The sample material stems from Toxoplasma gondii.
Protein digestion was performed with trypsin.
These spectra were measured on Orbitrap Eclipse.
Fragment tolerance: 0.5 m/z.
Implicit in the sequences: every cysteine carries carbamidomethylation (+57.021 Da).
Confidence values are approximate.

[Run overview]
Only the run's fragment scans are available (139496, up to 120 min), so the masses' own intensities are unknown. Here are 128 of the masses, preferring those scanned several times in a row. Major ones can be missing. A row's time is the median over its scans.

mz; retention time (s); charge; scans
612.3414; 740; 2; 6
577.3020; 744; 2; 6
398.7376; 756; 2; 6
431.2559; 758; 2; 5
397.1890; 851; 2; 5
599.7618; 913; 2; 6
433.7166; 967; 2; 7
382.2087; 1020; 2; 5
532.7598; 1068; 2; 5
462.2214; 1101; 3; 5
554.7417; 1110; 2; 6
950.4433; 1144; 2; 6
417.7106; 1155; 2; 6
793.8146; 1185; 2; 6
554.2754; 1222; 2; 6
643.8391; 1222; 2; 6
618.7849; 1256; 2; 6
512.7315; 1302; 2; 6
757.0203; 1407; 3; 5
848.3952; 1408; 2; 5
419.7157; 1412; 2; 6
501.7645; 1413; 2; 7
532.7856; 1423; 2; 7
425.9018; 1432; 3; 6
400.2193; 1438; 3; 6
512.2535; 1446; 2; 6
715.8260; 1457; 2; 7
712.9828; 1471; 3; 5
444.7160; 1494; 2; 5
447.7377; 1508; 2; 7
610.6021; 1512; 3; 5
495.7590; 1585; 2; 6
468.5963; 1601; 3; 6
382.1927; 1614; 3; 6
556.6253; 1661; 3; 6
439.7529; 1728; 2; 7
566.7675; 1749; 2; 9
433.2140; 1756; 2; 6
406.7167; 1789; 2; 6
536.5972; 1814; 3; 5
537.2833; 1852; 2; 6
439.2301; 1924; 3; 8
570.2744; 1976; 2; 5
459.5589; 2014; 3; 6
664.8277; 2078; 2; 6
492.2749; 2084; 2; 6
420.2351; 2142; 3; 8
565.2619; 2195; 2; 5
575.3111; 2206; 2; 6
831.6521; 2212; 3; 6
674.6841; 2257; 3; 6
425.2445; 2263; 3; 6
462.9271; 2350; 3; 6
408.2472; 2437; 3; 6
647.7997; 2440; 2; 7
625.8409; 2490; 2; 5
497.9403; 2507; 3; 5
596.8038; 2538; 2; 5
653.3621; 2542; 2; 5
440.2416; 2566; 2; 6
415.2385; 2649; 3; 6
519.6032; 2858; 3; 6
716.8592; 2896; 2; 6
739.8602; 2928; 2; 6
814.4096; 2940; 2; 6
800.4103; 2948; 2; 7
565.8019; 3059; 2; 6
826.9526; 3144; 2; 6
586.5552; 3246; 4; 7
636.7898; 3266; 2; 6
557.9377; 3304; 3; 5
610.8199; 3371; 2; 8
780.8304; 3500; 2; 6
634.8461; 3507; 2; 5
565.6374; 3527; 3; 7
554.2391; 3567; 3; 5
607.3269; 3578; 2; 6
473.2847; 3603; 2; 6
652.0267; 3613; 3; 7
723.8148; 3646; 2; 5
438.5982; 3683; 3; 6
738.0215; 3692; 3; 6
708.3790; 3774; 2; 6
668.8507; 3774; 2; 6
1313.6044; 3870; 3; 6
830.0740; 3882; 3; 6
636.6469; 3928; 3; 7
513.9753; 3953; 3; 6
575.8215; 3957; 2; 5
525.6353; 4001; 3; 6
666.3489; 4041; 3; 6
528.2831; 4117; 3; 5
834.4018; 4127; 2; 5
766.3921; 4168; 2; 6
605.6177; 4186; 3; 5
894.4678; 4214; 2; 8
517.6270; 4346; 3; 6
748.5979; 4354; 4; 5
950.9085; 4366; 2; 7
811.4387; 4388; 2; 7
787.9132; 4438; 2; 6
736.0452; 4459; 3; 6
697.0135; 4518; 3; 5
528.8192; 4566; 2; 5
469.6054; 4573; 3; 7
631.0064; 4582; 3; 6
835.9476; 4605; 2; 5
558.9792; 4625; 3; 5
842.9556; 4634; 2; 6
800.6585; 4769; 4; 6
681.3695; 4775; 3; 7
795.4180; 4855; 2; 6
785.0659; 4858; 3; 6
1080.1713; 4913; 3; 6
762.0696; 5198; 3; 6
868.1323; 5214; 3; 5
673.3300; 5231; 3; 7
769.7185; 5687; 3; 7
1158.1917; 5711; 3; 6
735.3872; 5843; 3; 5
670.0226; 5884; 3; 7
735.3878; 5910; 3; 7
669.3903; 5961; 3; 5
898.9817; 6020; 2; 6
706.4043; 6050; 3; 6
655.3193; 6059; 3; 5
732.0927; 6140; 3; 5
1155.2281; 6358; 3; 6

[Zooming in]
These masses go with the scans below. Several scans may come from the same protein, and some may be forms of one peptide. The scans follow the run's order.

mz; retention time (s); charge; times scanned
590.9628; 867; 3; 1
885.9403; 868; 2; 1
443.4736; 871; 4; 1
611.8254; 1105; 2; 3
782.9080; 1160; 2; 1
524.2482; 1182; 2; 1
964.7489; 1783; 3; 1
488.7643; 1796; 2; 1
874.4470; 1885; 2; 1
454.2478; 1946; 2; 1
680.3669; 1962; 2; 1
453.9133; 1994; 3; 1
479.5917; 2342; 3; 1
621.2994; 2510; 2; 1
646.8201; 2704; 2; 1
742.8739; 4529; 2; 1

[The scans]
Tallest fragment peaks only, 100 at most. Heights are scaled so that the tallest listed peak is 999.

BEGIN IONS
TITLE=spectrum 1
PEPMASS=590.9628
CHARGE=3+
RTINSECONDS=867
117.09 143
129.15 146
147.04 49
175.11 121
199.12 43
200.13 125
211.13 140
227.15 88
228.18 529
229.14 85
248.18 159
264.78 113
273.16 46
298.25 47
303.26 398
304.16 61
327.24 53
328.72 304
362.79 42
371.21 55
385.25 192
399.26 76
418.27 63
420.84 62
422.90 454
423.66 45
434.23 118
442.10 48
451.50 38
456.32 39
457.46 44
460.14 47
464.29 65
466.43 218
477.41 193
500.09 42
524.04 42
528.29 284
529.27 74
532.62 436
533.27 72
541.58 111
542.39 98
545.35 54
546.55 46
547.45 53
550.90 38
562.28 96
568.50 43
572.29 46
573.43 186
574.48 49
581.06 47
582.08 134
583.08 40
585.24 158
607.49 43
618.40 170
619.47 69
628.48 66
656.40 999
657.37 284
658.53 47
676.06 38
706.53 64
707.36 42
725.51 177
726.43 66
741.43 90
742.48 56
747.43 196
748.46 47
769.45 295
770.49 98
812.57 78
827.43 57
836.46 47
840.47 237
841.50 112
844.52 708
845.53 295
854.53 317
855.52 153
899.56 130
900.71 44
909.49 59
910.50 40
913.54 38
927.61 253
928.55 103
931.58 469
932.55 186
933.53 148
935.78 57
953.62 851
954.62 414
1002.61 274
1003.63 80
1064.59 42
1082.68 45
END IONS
Explained peaks: a1 129.15, y1 175.11, b4++ 200.13, b5++ 264.78, y2 303.26, b6++ 328.72, b7++ 385.25, b4 399.26, y3 418.27, b8++ 420.84, y7++ 422.90, b9++ 464.29, y8++ 466.43, b5 528.29, y4 547.45, p-H2O+++ 585.24, y5 618.40, y5 M+1 619.47, b6 656.40, b6 M+1 657.37, a7 741.43, y6 747.43, y6 M+1 748.46, b7 769.45, b7 M+1 770.49, y7-NH3 827.43, b8 840.47, b8 M+1 841.50, y7 844.52, y7 M+1 845.53, b9-H2O 909.49, y8-H2O 913.54, b9 927.61, b9 M+1 928.55, y8 931.58, y8 M+1 932.55, y9 1002.61, y9 M+1 1003.63
ID: RGNAEQIASPEAEDKR
ID confidence: 99%
From: Proteophosphoglycan PPG1 (TGRH88_002390, A0A7J6KE91)

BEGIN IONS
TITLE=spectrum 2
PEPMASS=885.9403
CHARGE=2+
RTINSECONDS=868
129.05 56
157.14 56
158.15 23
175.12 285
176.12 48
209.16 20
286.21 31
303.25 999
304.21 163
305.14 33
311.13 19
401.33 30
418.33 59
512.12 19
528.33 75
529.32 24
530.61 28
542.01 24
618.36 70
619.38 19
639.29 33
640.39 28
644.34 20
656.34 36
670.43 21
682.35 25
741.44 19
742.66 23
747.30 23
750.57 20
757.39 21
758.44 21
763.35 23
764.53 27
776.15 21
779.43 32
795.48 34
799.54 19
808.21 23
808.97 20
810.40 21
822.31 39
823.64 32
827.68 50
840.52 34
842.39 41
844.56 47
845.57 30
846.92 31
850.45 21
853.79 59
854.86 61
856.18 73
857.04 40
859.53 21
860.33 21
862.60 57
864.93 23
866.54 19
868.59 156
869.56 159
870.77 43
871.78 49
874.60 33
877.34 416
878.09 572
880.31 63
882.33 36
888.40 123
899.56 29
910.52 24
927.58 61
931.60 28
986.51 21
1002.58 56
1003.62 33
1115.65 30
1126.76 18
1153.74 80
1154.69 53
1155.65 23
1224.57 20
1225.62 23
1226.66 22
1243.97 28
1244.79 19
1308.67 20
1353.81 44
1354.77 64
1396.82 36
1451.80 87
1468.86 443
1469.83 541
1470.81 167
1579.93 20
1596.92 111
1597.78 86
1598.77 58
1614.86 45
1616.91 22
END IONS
Same neutral mass as scan 1, at another charge and at about the same time. Shared peaks include scan 1's y1, y2, y3, y5, y6, y7, y8 and y9.
Explained peaks: y1-H2O 157.14, y1 175.12, y2-NH3 286.21, y2 303.25, b3-NH3 311.13, y3-NH3 401.33, y3 418.33, b5 528.33, y5 618.36, y5 M+1 619.38, b6-NH3 639.29, b6 656.34, a7 741.44, y6 747.30, y14++ 779.43, b8 840.52, y7 844.56, y7 M+1 845.57, p-H2O++ 877.34, a9 899.56, b9-NH3 910.52, b9 927.58, y8 931.60, y9 1002.58, y9 M+1 1003.62, y10 1115.65, b11 1153.74, b11 M+1 1154.69, y11-H2O 1225.62, b13 1353.81, y12-H2O 1354.77, b14-NH3 1451.80, b14 1468.86, b15 1596.92, y15 1614.86
ID: RGNAEQIASPEAEDKR
ID confidence: 99%
From: Proteophosphoglycan PPG1 (TGRH88_002390, A0A7J6KE91)

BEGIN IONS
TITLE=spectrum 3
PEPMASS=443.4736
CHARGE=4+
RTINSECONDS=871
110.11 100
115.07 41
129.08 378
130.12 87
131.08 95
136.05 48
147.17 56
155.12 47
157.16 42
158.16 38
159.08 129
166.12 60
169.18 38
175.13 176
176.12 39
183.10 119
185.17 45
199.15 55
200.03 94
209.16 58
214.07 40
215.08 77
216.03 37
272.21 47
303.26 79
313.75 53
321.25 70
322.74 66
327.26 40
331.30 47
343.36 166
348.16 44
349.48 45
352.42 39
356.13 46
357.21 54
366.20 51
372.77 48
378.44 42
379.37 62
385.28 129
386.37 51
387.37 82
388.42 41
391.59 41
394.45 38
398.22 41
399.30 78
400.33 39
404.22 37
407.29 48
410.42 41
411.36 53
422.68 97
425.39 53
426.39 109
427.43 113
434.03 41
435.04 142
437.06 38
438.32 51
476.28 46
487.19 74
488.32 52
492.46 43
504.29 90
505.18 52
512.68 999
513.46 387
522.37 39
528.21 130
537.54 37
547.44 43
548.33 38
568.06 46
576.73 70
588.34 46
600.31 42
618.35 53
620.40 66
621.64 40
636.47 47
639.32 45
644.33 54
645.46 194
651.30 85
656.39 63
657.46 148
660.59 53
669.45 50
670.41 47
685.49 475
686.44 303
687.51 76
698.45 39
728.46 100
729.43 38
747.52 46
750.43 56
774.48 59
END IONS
The same neutral mass as scan 2, at another charge and at about the same time. The peaks in common include scan 2's b5, b6, y1, y2 and y5.
Explained peaks: a1 129.08, y1 175.13, b4++ 200.03, b2 214.07, y2 303.26, b7++ 385.28, b4 399.30, y7++ 422.68, b10++ 512.68, b5 528.21, y5 618.35, b6 656.39
ID: RGNAEQIASPEAEDKR
ID confidence: 99%
From: Proteophosphoglycan PPG1 (TGRH88_002390, A0A7J6KE91)

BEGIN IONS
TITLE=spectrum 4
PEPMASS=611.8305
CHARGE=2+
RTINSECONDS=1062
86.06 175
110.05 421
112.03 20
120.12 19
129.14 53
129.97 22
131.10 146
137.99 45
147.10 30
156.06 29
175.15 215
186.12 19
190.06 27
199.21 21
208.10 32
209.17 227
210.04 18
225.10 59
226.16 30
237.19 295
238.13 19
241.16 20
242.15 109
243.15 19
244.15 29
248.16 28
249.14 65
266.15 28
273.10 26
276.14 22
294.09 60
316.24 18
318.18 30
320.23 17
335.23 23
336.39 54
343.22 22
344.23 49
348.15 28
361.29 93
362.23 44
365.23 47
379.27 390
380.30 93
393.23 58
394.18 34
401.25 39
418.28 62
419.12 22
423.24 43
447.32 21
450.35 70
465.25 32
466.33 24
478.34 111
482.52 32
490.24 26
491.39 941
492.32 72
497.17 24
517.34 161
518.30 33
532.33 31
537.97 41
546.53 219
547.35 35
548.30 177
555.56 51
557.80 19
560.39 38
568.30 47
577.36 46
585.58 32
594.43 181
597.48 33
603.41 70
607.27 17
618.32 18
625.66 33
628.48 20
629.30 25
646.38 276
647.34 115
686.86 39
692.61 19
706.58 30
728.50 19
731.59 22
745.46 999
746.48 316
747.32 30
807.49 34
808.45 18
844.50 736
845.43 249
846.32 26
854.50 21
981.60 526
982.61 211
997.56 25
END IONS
Explained peaks: H immonium 110.05, y1 175.15, b2-NH3 225.10, b2 242.15, b3-H2O 361.29, b3 379.27, b3 M+1 380.30, y3-NH3 401.25, y3 418.28, y3 M+1 419.12, a4 450.35, b4 478.34, y8++ 491.39, y4 517.34, y4 M+1 518.30, y9-H2O++ 546.53, b5-NH3 560.39, b5 577.36, y5-NH3 629.30, y5 646.38, y5 M+1 647.34, b6 706.58, y6 745.46, y6 M+1 746.48, y7 844.50, y7 M+1 845.43, y8 981.60, y8 M+1 982.61
ID: LQHVVEVQDR
ID confidence: 99%
From: Proteophosphoglycan PPG1 (TGRH88_002390, A0A7J6KE91)

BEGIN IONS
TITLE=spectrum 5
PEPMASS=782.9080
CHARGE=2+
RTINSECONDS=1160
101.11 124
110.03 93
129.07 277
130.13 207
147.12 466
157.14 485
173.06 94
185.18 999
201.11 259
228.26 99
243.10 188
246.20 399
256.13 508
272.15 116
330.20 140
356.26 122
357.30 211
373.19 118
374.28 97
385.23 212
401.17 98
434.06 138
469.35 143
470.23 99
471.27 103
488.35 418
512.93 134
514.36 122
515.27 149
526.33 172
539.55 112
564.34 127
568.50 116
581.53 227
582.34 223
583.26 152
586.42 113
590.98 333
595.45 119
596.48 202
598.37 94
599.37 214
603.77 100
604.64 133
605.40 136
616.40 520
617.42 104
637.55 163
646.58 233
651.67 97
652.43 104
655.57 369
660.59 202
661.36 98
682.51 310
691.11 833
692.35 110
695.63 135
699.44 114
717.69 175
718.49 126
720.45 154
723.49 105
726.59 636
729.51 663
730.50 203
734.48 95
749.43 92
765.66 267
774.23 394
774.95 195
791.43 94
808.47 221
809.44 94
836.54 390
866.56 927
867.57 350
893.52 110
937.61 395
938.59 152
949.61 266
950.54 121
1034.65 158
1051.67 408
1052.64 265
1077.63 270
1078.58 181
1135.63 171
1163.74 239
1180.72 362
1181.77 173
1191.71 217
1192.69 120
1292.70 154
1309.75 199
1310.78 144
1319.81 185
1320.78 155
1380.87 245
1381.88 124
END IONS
Explained peaks: H immonium 110.03, y1 147.12, a2 157.14, b2 185.18, a3 or y2-H2O 228.26, y2 246.20, b3 256.13, y3-H2O 356.26, a4 or y3-NH3 357.30, y3 374.28, b4 385.23, y7++ 434.06, y8++ 469.35, y4 488.35, b5 514.36, y9++ 526.33, y10++ 590.98, y5-H2O 598.37, y5-NH3 599.37, y5 616.40, y5 M+1 617.42, y11++ 655.57, y12++ 691.11, b7 699.44, y13++ 726.59, y6 729.51, y6 M+1 730.50, p-H2O++ 774.23, a8 808.47, b8 836.54, y7 866.56, y7 M+1 867.57, y8 937.61, y8 M+1 938.59, b9 949.61, b9 M+1 950.54, y9-NH3 1034.65, y9 1051.67, y9 M+1 1052.64, b10 1077.63, b10 M+1 1078.58, y10 1180.72, y10 M+1 1181.77, b11 1191.71, b11 M+1 1192.69, y11-NH3 1292.70, y11 1309.75, y11 M+1 1310.78, b12 1319.81, b12 M+1 1320.78, y12 1380.87, y12 M+1 1381.88
ID: LAAEENAHLQNQVK
ID confidence: 99%
From: Proteophosphoglycan PPG1 (TGRH88_002390, A0A7J6KE91)

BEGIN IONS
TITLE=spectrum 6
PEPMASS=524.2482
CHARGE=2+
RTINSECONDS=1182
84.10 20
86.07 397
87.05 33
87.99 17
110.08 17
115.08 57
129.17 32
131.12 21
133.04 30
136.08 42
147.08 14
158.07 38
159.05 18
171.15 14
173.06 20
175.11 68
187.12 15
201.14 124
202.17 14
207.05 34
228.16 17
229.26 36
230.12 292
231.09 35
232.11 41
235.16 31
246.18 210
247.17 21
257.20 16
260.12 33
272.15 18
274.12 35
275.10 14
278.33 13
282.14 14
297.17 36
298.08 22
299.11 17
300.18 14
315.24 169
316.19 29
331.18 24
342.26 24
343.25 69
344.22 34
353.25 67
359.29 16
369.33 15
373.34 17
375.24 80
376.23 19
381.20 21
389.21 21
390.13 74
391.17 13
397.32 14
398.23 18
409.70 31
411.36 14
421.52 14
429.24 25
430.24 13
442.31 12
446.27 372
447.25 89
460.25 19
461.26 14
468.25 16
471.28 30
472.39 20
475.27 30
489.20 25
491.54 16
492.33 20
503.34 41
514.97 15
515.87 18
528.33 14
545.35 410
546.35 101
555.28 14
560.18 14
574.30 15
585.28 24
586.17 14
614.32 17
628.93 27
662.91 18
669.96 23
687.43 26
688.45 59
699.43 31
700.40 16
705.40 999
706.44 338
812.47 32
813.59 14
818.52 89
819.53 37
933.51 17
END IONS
Explained peaks: L/I immonium 86.07, b2 115.08, y1-NH3 158.07, y1 175.11, y2-NH3 229.26, b3 230.12, y2 246.18, a4 315.24, b4 343.25, y6++ 353.25, y3 375.24, y3 M+1 376.23, y7++ 409.70, y4-NH3 429.24, y4 446.27, y4 M+1 447.25, a5 475.27, b5 503.34, y5 545.35, y5 M+1 546.35, y6-H2O 687.43, y6 705.40, y6 M+1 706.44, y7 818.52, y7 M+1 819.53
ID: GGDICVAEAR
ID confidence: 99%
From: Proteophosphoglycan PPG1 (TGRH88_002390, A0A7J6KE91)

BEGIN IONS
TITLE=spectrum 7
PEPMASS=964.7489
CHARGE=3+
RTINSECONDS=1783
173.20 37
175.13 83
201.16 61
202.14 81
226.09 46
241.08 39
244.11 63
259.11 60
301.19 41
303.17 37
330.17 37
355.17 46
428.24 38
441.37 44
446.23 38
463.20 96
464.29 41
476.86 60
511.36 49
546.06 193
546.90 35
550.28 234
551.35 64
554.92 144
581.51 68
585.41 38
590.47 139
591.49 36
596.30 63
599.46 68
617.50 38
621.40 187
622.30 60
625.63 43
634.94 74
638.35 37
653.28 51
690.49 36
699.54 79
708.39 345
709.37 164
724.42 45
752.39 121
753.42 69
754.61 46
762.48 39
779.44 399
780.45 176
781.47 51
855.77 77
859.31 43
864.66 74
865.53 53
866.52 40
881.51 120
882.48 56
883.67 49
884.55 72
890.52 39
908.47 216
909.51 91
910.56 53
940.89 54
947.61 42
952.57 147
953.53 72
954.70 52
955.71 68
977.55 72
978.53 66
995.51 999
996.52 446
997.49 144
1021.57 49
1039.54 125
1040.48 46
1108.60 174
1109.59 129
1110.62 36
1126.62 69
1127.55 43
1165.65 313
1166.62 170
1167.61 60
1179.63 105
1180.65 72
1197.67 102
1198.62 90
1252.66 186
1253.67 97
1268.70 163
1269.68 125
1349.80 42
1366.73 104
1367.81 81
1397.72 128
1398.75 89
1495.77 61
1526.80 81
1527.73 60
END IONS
Explained peaks: y1 175.13, b2 244.11, b3 301.19, y2 303.17, b4-NH3 355.17, y3-NH3 446.23, y3 463.20, y3 M+1 464.29, b10++ 476.86, y4 550.28, y4 M+1 551.35, y10++ or b12-H2O++ 554.92, b6 596.30, b13++ 599.46, y5 621.40, y5 M+1 622.30, b14++ 634.94, b7 653.28, b15++ 699.54, y6 708.39, y6 M+1 709.37, a8 724.42, b8 752.39, b8 M+1 753.42, y7 779.44, y7 M+1 780.45, b9 881.51, b9 M+1 882.48, y8-H2O 890.52, y8 908.47, y8 M+1 909.51, b10 952.57, b10 M+1 953.53, y9-H2O 977.55, y9 995.51, y9 M+1 996.52, b11-H2O 1021.57, b11 1039.54, b11 M+1 1040.48, y10 1108.60, b12 1126.62, y11 1165.65, y11 M+1 1166.62, b13-H2O 1179.63, b13 1197.67, b13 M+1 1198.62, y12 1252.66, y12 M+1 1253.67, b14 1268.70, b14 M+1 1269.68, y13 1366.73, y13 M+1 1367.81, b15 1397.72, b15 M+1 1398.75, y14 1495.77, b16 1526.80, b16 M+1 1527.73
ID: NEGASHGVEASSAAEENSGISEASASCQR
ID confidence: 99%
From: Proteophosphoglycan PPG1 (TGRH88_002390, A0A7J6KE91)

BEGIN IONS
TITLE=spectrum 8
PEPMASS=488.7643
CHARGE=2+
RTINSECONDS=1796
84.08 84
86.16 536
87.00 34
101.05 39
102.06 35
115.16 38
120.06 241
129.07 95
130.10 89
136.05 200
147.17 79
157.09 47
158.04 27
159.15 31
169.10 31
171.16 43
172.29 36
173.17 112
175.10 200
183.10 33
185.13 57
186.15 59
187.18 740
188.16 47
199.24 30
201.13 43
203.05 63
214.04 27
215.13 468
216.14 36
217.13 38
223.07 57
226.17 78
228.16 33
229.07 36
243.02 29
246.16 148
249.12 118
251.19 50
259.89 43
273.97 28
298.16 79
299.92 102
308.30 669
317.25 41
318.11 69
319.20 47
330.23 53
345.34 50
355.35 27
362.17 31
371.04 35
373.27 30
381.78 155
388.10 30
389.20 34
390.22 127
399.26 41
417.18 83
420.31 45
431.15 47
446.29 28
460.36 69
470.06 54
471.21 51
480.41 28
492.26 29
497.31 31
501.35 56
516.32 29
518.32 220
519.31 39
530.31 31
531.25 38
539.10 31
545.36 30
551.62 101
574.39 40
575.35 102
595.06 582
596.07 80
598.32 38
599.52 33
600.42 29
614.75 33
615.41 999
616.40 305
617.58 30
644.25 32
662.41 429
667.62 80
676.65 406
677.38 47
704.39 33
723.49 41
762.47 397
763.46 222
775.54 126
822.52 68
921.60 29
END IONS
Explained peaks: L/I immonium 86.16, F immonium 120.06, y1-H2O 157.09, y1 175.10, a2 187.18, b2 215.13, y6++ 308.30, y3 319.20, b3 362.17, y7++ 381.78, y4 390.22, y5 518.32, y5 M+1 519.31, y6-NH3 598.32, y6 615.41, y6 M+1 616.40, y7 762.47, y7 M+1 763.46
ID: TLFPQASGR
ID confidence: 99%
From: Proteophosphoglycan PPG1 (TGRH88_002390, A0A7J6KE91)

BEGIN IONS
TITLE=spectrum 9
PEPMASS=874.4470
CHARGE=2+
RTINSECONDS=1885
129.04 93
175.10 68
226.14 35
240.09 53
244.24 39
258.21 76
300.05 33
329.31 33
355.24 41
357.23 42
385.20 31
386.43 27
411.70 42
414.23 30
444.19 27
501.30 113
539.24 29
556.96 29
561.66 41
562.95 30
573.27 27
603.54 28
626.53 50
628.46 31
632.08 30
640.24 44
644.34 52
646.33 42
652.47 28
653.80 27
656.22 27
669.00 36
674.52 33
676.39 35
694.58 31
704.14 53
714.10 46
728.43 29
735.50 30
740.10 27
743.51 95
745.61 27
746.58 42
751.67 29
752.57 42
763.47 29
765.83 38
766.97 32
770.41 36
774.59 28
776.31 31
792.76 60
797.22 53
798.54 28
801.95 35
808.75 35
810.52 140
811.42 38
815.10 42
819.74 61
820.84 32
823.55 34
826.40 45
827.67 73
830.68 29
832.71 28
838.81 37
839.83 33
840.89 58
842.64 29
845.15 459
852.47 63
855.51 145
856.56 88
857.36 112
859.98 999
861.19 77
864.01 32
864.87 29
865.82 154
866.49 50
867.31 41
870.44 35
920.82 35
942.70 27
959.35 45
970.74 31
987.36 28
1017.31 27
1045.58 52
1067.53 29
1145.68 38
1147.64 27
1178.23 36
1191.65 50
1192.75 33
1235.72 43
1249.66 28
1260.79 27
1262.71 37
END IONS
Explained peaks: y1-H2O 129.04, b3-H2O 240.09, a4 329.31, b4 357.23, y4 501.30, b6-H2O 539.24, a7 676.39, b8-H2O 743.51, y10 1191.65, y10 M+1 1192.75, y11 1262.71
ID: LSGVEAFGKTEQPEQK
ID confidence: 90%
From: Proteophosphoglycan PPG1 (TGRH88_002390, A0A7J6KE91)

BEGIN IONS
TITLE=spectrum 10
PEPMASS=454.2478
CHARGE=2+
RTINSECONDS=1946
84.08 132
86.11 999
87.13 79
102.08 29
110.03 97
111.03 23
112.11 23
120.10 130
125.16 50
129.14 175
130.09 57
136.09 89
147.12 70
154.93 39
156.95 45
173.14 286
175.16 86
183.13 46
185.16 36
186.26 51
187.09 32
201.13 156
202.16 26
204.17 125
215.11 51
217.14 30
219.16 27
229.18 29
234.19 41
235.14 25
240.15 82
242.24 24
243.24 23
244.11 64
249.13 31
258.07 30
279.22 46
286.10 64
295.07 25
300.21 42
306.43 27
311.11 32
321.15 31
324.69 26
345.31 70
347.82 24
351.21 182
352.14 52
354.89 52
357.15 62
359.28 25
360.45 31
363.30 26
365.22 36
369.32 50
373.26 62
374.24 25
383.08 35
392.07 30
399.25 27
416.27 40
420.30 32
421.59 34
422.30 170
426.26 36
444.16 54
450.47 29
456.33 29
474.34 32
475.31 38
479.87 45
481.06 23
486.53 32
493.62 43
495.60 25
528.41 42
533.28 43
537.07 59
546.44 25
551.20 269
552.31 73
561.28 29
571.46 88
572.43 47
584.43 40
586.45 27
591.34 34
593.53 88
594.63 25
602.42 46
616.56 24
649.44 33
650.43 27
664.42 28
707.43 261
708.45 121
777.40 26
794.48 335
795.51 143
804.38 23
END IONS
Against scan 9, the neutral mass is about 840.40 Da lighter. Recurring here: that scan's b4. Moved by the same mass: that scan's y10 to 351.21 (y3 here), y11 to 422.30 (y4 here).
Explained peaks: F immonium 120.10, y1-H2O 129.14, y1 147.12, a2 173.14, b2-H2O 183.13, b2 201.13, y2 204.17, b3-H2O 240.15, b3 258.07, y3 351.21, y3 M+1 352.14, b4 357.15, y4 422.30, y5-H2O 533.28, y5 551.20, y5 M+1 552.31, y7 707.43, y7 M+1 708.45, y8-NH3 777.40, y8 794.48, y8 M+1 795.51
ID: LSGVEAFGK
ID confidence: 99%
From: Proteophosphoglycan PPG1 (TGRH88_002390, A0A7J6KE91)

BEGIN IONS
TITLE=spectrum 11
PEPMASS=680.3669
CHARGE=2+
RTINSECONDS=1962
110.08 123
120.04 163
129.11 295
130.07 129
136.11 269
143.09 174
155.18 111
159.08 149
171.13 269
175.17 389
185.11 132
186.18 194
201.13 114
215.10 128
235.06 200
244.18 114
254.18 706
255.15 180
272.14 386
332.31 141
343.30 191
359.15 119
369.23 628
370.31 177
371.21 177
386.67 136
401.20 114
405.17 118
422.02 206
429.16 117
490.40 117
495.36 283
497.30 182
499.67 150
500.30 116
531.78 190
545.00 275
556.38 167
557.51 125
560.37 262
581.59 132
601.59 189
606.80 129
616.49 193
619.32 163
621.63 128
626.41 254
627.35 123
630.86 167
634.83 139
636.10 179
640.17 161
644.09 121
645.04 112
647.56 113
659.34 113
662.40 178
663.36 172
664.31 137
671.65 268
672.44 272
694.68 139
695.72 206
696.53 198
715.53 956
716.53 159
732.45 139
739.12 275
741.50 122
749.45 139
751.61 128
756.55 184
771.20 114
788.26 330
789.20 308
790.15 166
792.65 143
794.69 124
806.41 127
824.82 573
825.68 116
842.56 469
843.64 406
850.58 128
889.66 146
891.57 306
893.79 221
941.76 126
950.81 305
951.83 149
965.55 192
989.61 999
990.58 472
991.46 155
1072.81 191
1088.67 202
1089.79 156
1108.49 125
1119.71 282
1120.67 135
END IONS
Explained peaks: F immonium 120.04, b2 159.08, y1 175.17, a3 244.18, b3-H2O or y2-H2O 254.18, y2 or b3 272.14, a4 343.30, y3 369.23, y3 M+1 370.31, b4 371.21, a5 490.40, y4 497.30, b5-H2O 500.30, y9++ or b10++ 545.00, y10++ 601.59, y5 626.41, y5 M+1 627.35, p-H2O++ 671.65, y7 842.56, y8 989.61, y8 M+1 990.58, y9 or b10 1088.67
ID: ASLVFSEEKPPR
ID confidence: 99%
From: Proteophosphoglycan PPG1 (TGRH88_002390, A0A7J6KE91)

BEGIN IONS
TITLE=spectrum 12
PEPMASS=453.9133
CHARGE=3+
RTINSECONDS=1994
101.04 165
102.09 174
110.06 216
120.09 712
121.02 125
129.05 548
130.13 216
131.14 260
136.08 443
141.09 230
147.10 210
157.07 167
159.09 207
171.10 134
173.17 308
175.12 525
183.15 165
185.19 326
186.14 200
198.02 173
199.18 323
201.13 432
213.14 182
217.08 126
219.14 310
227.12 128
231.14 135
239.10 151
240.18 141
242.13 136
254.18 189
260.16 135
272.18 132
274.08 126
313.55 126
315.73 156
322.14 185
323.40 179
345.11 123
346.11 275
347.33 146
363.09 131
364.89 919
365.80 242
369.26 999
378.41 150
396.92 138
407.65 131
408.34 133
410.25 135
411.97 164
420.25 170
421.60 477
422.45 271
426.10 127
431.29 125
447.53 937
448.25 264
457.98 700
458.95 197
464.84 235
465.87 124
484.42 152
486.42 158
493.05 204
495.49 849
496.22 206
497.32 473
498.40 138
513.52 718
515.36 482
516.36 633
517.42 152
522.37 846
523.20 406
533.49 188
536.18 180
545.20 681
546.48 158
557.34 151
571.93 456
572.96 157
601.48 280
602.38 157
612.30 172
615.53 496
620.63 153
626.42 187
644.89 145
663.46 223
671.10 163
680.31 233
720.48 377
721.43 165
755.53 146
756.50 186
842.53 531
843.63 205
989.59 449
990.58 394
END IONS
Same neutral mass as scan 11, in a different charge state. Shared peaks include that scan's b2, y1, y3, y4, y5, y7, y8 and y10++.
Explained peaks: F immonium 120.09, a2 131.14, b2-H2O 141.09, b2 159.09, y1 175.12, y3++ 185.19, b3-H2O or y2-H2O 254.18, y2 or b3 272.18, y3 369.26, y6++ 378.41, y7++ 421.60, p-H2O+++ 448.25, y8++ 495.49, b9++ 496.22, y4 497.32, y4 M+1 498.40, y9++ or b10++ 545.20, y10++ 601.48, y5 626.42, y11++ 644.89, y6 755.53, y7 842.53, y7 M+1 843.63, y8 989.59
ID: ASLVFSEEKPPR
ID confidence: 99%
From: Proteophosphoglycan PPG1 (TGRH88_002390, A0A7J6KE91)

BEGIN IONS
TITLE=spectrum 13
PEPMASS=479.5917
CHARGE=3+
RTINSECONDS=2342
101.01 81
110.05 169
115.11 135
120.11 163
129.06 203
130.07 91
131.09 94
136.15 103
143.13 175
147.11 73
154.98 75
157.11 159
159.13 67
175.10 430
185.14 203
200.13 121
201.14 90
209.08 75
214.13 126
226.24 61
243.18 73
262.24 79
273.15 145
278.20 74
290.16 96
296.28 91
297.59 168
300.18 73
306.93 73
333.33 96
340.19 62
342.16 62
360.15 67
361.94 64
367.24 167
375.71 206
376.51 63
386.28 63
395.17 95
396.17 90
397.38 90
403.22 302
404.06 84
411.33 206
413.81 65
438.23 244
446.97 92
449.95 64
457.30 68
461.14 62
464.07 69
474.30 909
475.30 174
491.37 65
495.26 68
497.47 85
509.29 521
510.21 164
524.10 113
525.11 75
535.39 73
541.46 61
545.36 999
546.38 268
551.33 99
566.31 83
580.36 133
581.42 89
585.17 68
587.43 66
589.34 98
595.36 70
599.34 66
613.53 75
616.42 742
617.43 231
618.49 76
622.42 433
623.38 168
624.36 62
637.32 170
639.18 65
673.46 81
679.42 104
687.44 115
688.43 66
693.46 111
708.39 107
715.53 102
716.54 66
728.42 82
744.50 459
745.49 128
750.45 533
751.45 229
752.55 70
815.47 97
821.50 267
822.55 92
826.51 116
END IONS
Explained peaks: H immonium 110.05, a2 131.09, b2 159.13, y1 175.10, y2-NH3 or y5++ 273.15, b3-H2O 278.20, y2 290.16, b3 296.28, b4 367.24, b9++ 375.71, y3-NH3 386.28, y3 403.22, y3 M+1 404.06, b10++ 411.33, b5 438.23, b11++ 446.97, y4-NH3 457.30, y4 474.30, y4 M+1 475.30, b6 509.29, b6 M+1 510.21, y5 545.36, y5 M+1 546.38, y6-NH3 599.34, y6 616.42, y6 M+1 617.43, b7 622.42, b7 M+1 623.38, y7 687.44, y7 M+1 688.43, b8 693.46, y8 744.50, y8 M+1 745.49, b9 750.45, b9 M+1 751.45, y9 815.47, b10 821.50, b10 M+1 822.55
ID: ASHAAALAGAAAALDR
ID confidence: 99%
From: Proteophosphoglycan PPG1 (TGRH88_002390, A0A7J6KE91)

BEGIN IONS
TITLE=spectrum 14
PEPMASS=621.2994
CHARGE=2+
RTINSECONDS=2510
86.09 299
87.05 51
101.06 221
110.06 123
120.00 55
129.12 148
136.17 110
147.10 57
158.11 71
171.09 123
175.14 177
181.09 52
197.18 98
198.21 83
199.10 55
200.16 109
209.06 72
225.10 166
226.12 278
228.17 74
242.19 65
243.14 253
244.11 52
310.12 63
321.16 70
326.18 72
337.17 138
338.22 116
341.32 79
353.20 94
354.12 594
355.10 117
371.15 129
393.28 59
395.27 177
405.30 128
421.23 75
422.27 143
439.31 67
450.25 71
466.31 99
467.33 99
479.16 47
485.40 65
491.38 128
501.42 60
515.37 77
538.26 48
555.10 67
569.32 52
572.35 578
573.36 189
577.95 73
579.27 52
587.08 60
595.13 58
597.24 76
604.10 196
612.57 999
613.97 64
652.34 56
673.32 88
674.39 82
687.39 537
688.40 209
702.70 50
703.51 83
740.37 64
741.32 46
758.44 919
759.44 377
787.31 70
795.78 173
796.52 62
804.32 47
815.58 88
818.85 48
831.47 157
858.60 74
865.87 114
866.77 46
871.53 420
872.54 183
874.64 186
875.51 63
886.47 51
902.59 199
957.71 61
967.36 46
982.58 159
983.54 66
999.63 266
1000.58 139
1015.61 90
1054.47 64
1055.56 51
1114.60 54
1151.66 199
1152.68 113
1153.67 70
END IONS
Explained peaks: L/I immonium 86.09, a1 101.06, Y immonium 136.17, y1-NH3 158.11, y1 175.14, b2-H2O 225.10, b2-NH3 226.12, b2 243.14, y2-NH3 321.16, y2 338.22, b3-H2O 353.20, b3-NH3 354.12, b3-NH3 M+1 355.10, b3 371.15, b4-H2O 466.31, y3 485.40, b5-NH3 538.26, y4 572.35, y4 M+1 573.36, p-H2O++ 612.57, b6-H2O 652.34, y5 687.39, y5 M+1 688.40, y6 758.44, y6 M+1 759.44, y7 871.53, y7 M+1 872.54, b8-H2O 886.47, y8-NH3 982.58, y8-NH3 M+1 983.54, y8 999.63, y8 M+1 1000.58
ID: QNQLADSFYR
ID confidence: 99%
From: Proteophosphoglycan PPG1 (TGRH88_002390, A0A7J6KE91)

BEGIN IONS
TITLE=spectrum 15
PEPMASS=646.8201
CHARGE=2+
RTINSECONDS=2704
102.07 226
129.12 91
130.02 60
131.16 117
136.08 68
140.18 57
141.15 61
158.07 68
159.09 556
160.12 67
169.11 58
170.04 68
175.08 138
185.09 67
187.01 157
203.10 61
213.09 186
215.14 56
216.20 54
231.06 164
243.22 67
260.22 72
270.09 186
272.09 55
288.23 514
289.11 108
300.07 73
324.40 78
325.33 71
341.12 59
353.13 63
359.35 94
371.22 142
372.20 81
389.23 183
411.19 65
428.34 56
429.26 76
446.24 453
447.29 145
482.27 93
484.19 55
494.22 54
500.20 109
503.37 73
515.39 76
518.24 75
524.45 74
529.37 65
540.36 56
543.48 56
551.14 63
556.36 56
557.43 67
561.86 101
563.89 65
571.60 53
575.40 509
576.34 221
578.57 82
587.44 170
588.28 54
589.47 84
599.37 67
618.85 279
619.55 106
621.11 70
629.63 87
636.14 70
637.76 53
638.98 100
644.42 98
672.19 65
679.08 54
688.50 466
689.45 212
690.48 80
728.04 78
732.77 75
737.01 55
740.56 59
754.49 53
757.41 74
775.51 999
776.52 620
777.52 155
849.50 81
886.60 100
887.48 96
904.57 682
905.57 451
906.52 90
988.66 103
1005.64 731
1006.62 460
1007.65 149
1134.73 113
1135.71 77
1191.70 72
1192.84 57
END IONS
Explained peaks: a2 131.16, b2-H2O 141.15, b2 159.09, y1 175.08, a3 260.22, b3-H2O 270.09, y2 or b3 288.23, y3 359.35, b4-H2O 371.22, b4 389.23, y4-H2O 428.34, y4-NH3 429.26, y4 446.24, y4 M+1 447.29, b5-H2O 500.20, b5 518.24, y5-H2O 557.43, y5 575.40, y5 M+1 576.34, y11-H2O++ or b6-H2O 587.44, y6 688.50, y6 M+1 689.45, y7-H2O 757.41, y7 775.51, y7 M+1 776.52, y8-H2O 886.60, y8 904.57, y8 M+1 905.57, y9 1005.64, y9 M+1 1006.62, y10 1134.73, y10 M+1 1135.71, y11 1191.70, y11 M+1 1192.84
ID: TGETESLESALR
ID confidence: 99%
From: Proteophosphoglycan PPG1 (TGRH88_002390, A0A7J6KE91)

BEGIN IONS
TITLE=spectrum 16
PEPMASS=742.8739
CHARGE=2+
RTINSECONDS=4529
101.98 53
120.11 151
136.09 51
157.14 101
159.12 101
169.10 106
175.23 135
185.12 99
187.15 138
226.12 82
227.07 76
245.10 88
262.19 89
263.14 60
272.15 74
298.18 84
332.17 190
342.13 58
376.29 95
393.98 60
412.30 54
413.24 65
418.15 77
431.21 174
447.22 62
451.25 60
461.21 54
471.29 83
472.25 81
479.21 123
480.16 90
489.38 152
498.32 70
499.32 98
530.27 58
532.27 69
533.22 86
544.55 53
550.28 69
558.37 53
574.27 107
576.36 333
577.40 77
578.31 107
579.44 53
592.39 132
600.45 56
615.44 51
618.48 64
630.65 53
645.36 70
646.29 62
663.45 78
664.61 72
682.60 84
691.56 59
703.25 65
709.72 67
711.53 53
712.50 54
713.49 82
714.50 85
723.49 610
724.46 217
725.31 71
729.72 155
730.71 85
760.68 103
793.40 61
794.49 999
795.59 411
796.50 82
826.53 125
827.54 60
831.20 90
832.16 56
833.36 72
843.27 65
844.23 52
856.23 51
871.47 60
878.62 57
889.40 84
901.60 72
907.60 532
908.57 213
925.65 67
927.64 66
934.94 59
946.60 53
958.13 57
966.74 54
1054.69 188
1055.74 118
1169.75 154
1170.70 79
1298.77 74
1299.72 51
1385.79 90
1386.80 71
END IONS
Explained peaks: F immonium 120.11, y1-H2O 157.14, a2 159.12, b2-H2O 169.10, y1 175.23, b2 187.15, y2 262.19, b3-H2O 298.18, b4-H2O 413.24, b4 431.21, y5-H2O 471.29, y5 489.38, a5 550.28, y6-H2O 558.37, y6 576.36, y6 M+1 577.40, b5 578.31, b5 M+1 579.44, a6 663.45, b6 691.56, y7 723.49, y7 M+1 724.46, y8 794.49, y8 M+1 795.59, y9 907.60, y9 M+1 908.57, y10 1054.69, y10 M+1 1055.74, y11 1169.75, y11 M+1 1170.70, y12 1298.77, y12 M+1 1299.72, y13 1385.79, y13 M+1 1386.80
ID: VSEDFLAFSAGVSR
ID confidence: 99%
From: Proteophosphoglycan PPG1 (TGRH88_002390, A0A7J6KE91)

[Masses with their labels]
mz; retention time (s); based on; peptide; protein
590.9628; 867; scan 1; RGNAEQIASPEAEDKR; Proteophosphoglycan PPG1 (A0A7J6KE91)
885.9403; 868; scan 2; RGNAEQIASPEAEDKR; Proteophosphoglycan PPG1 (A0A7J6KE91)
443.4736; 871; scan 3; RGNAEQIASPEAEDKR; Proteophosphoglycan PPG1 (A0A7J6KE91)
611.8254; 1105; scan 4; LQHVVEVQDR; Proteophosphoglycan PPG1 (A0A7J6KE91)
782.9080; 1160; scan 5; LAAEENAHLQNQVK; Proteophosphoglycan PPG1 (A0A7J6KE91)
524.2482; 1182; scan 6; GGDICVAEAR; Proteophosphoglycan PPG1 (A0A7J6KE91)
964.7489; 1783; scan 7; NEGASHGVEASSAAEENSGISEASASCQR; Proteophosphoglycan PPG1 (A0A7J6KE91)
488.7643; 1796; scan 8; TLFPQASGR; Proteophosphoglycan PPG1 (A0A7J6KE91)
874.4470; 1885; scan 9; LSGVEAFGKTEQPEQK; Proteophosphoglycan PPG1 (A0A7J6KE91)
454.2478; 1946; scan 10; LSGVEAFGK; Proteophosphoglycan PPG1 (A0A7J6KE91)
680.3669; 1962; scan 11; ASLVFSEEKPPR; Proteophosphoglycan PPG1 (A0A7J6KE91)
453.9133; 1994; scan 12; ASLVFSEEKPPR; Proteophosphoglycan PPG1 (A0A7J6KE91)
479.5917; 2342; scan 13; ASHAAALAGAAAALDR; Proteophosphoglycan PPG1 (A0A7J6KE91)
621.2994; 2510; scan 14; QNQLADSFYR; Proteophosphoglycan PPG1 (A0A7J6KE91)
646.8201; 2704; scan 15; TGETESLESALR; Proteophosphoglycan PPG1 (A0A7J6KE91)
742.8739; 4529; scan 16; VSEDFLAFSAGVSR; Proteophosphoglycan PPG1 (A0A7J6KE91)

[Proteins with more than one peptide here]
- Scans 1, 2, 3, 4, 5, 6, 7, 8, 9, 10, 11, 12, 13, 14, 15 and 16: 13 peptides of Proteophosphoglycan PPG1 (TGRH88_002390, A0A7J6KE91). These scans cover residues 220-248, 253-262, 282-295, 304-312, 498-525, 546-561, 601-616, 622-631, 644-669 and 682-691 of its 1529 residues.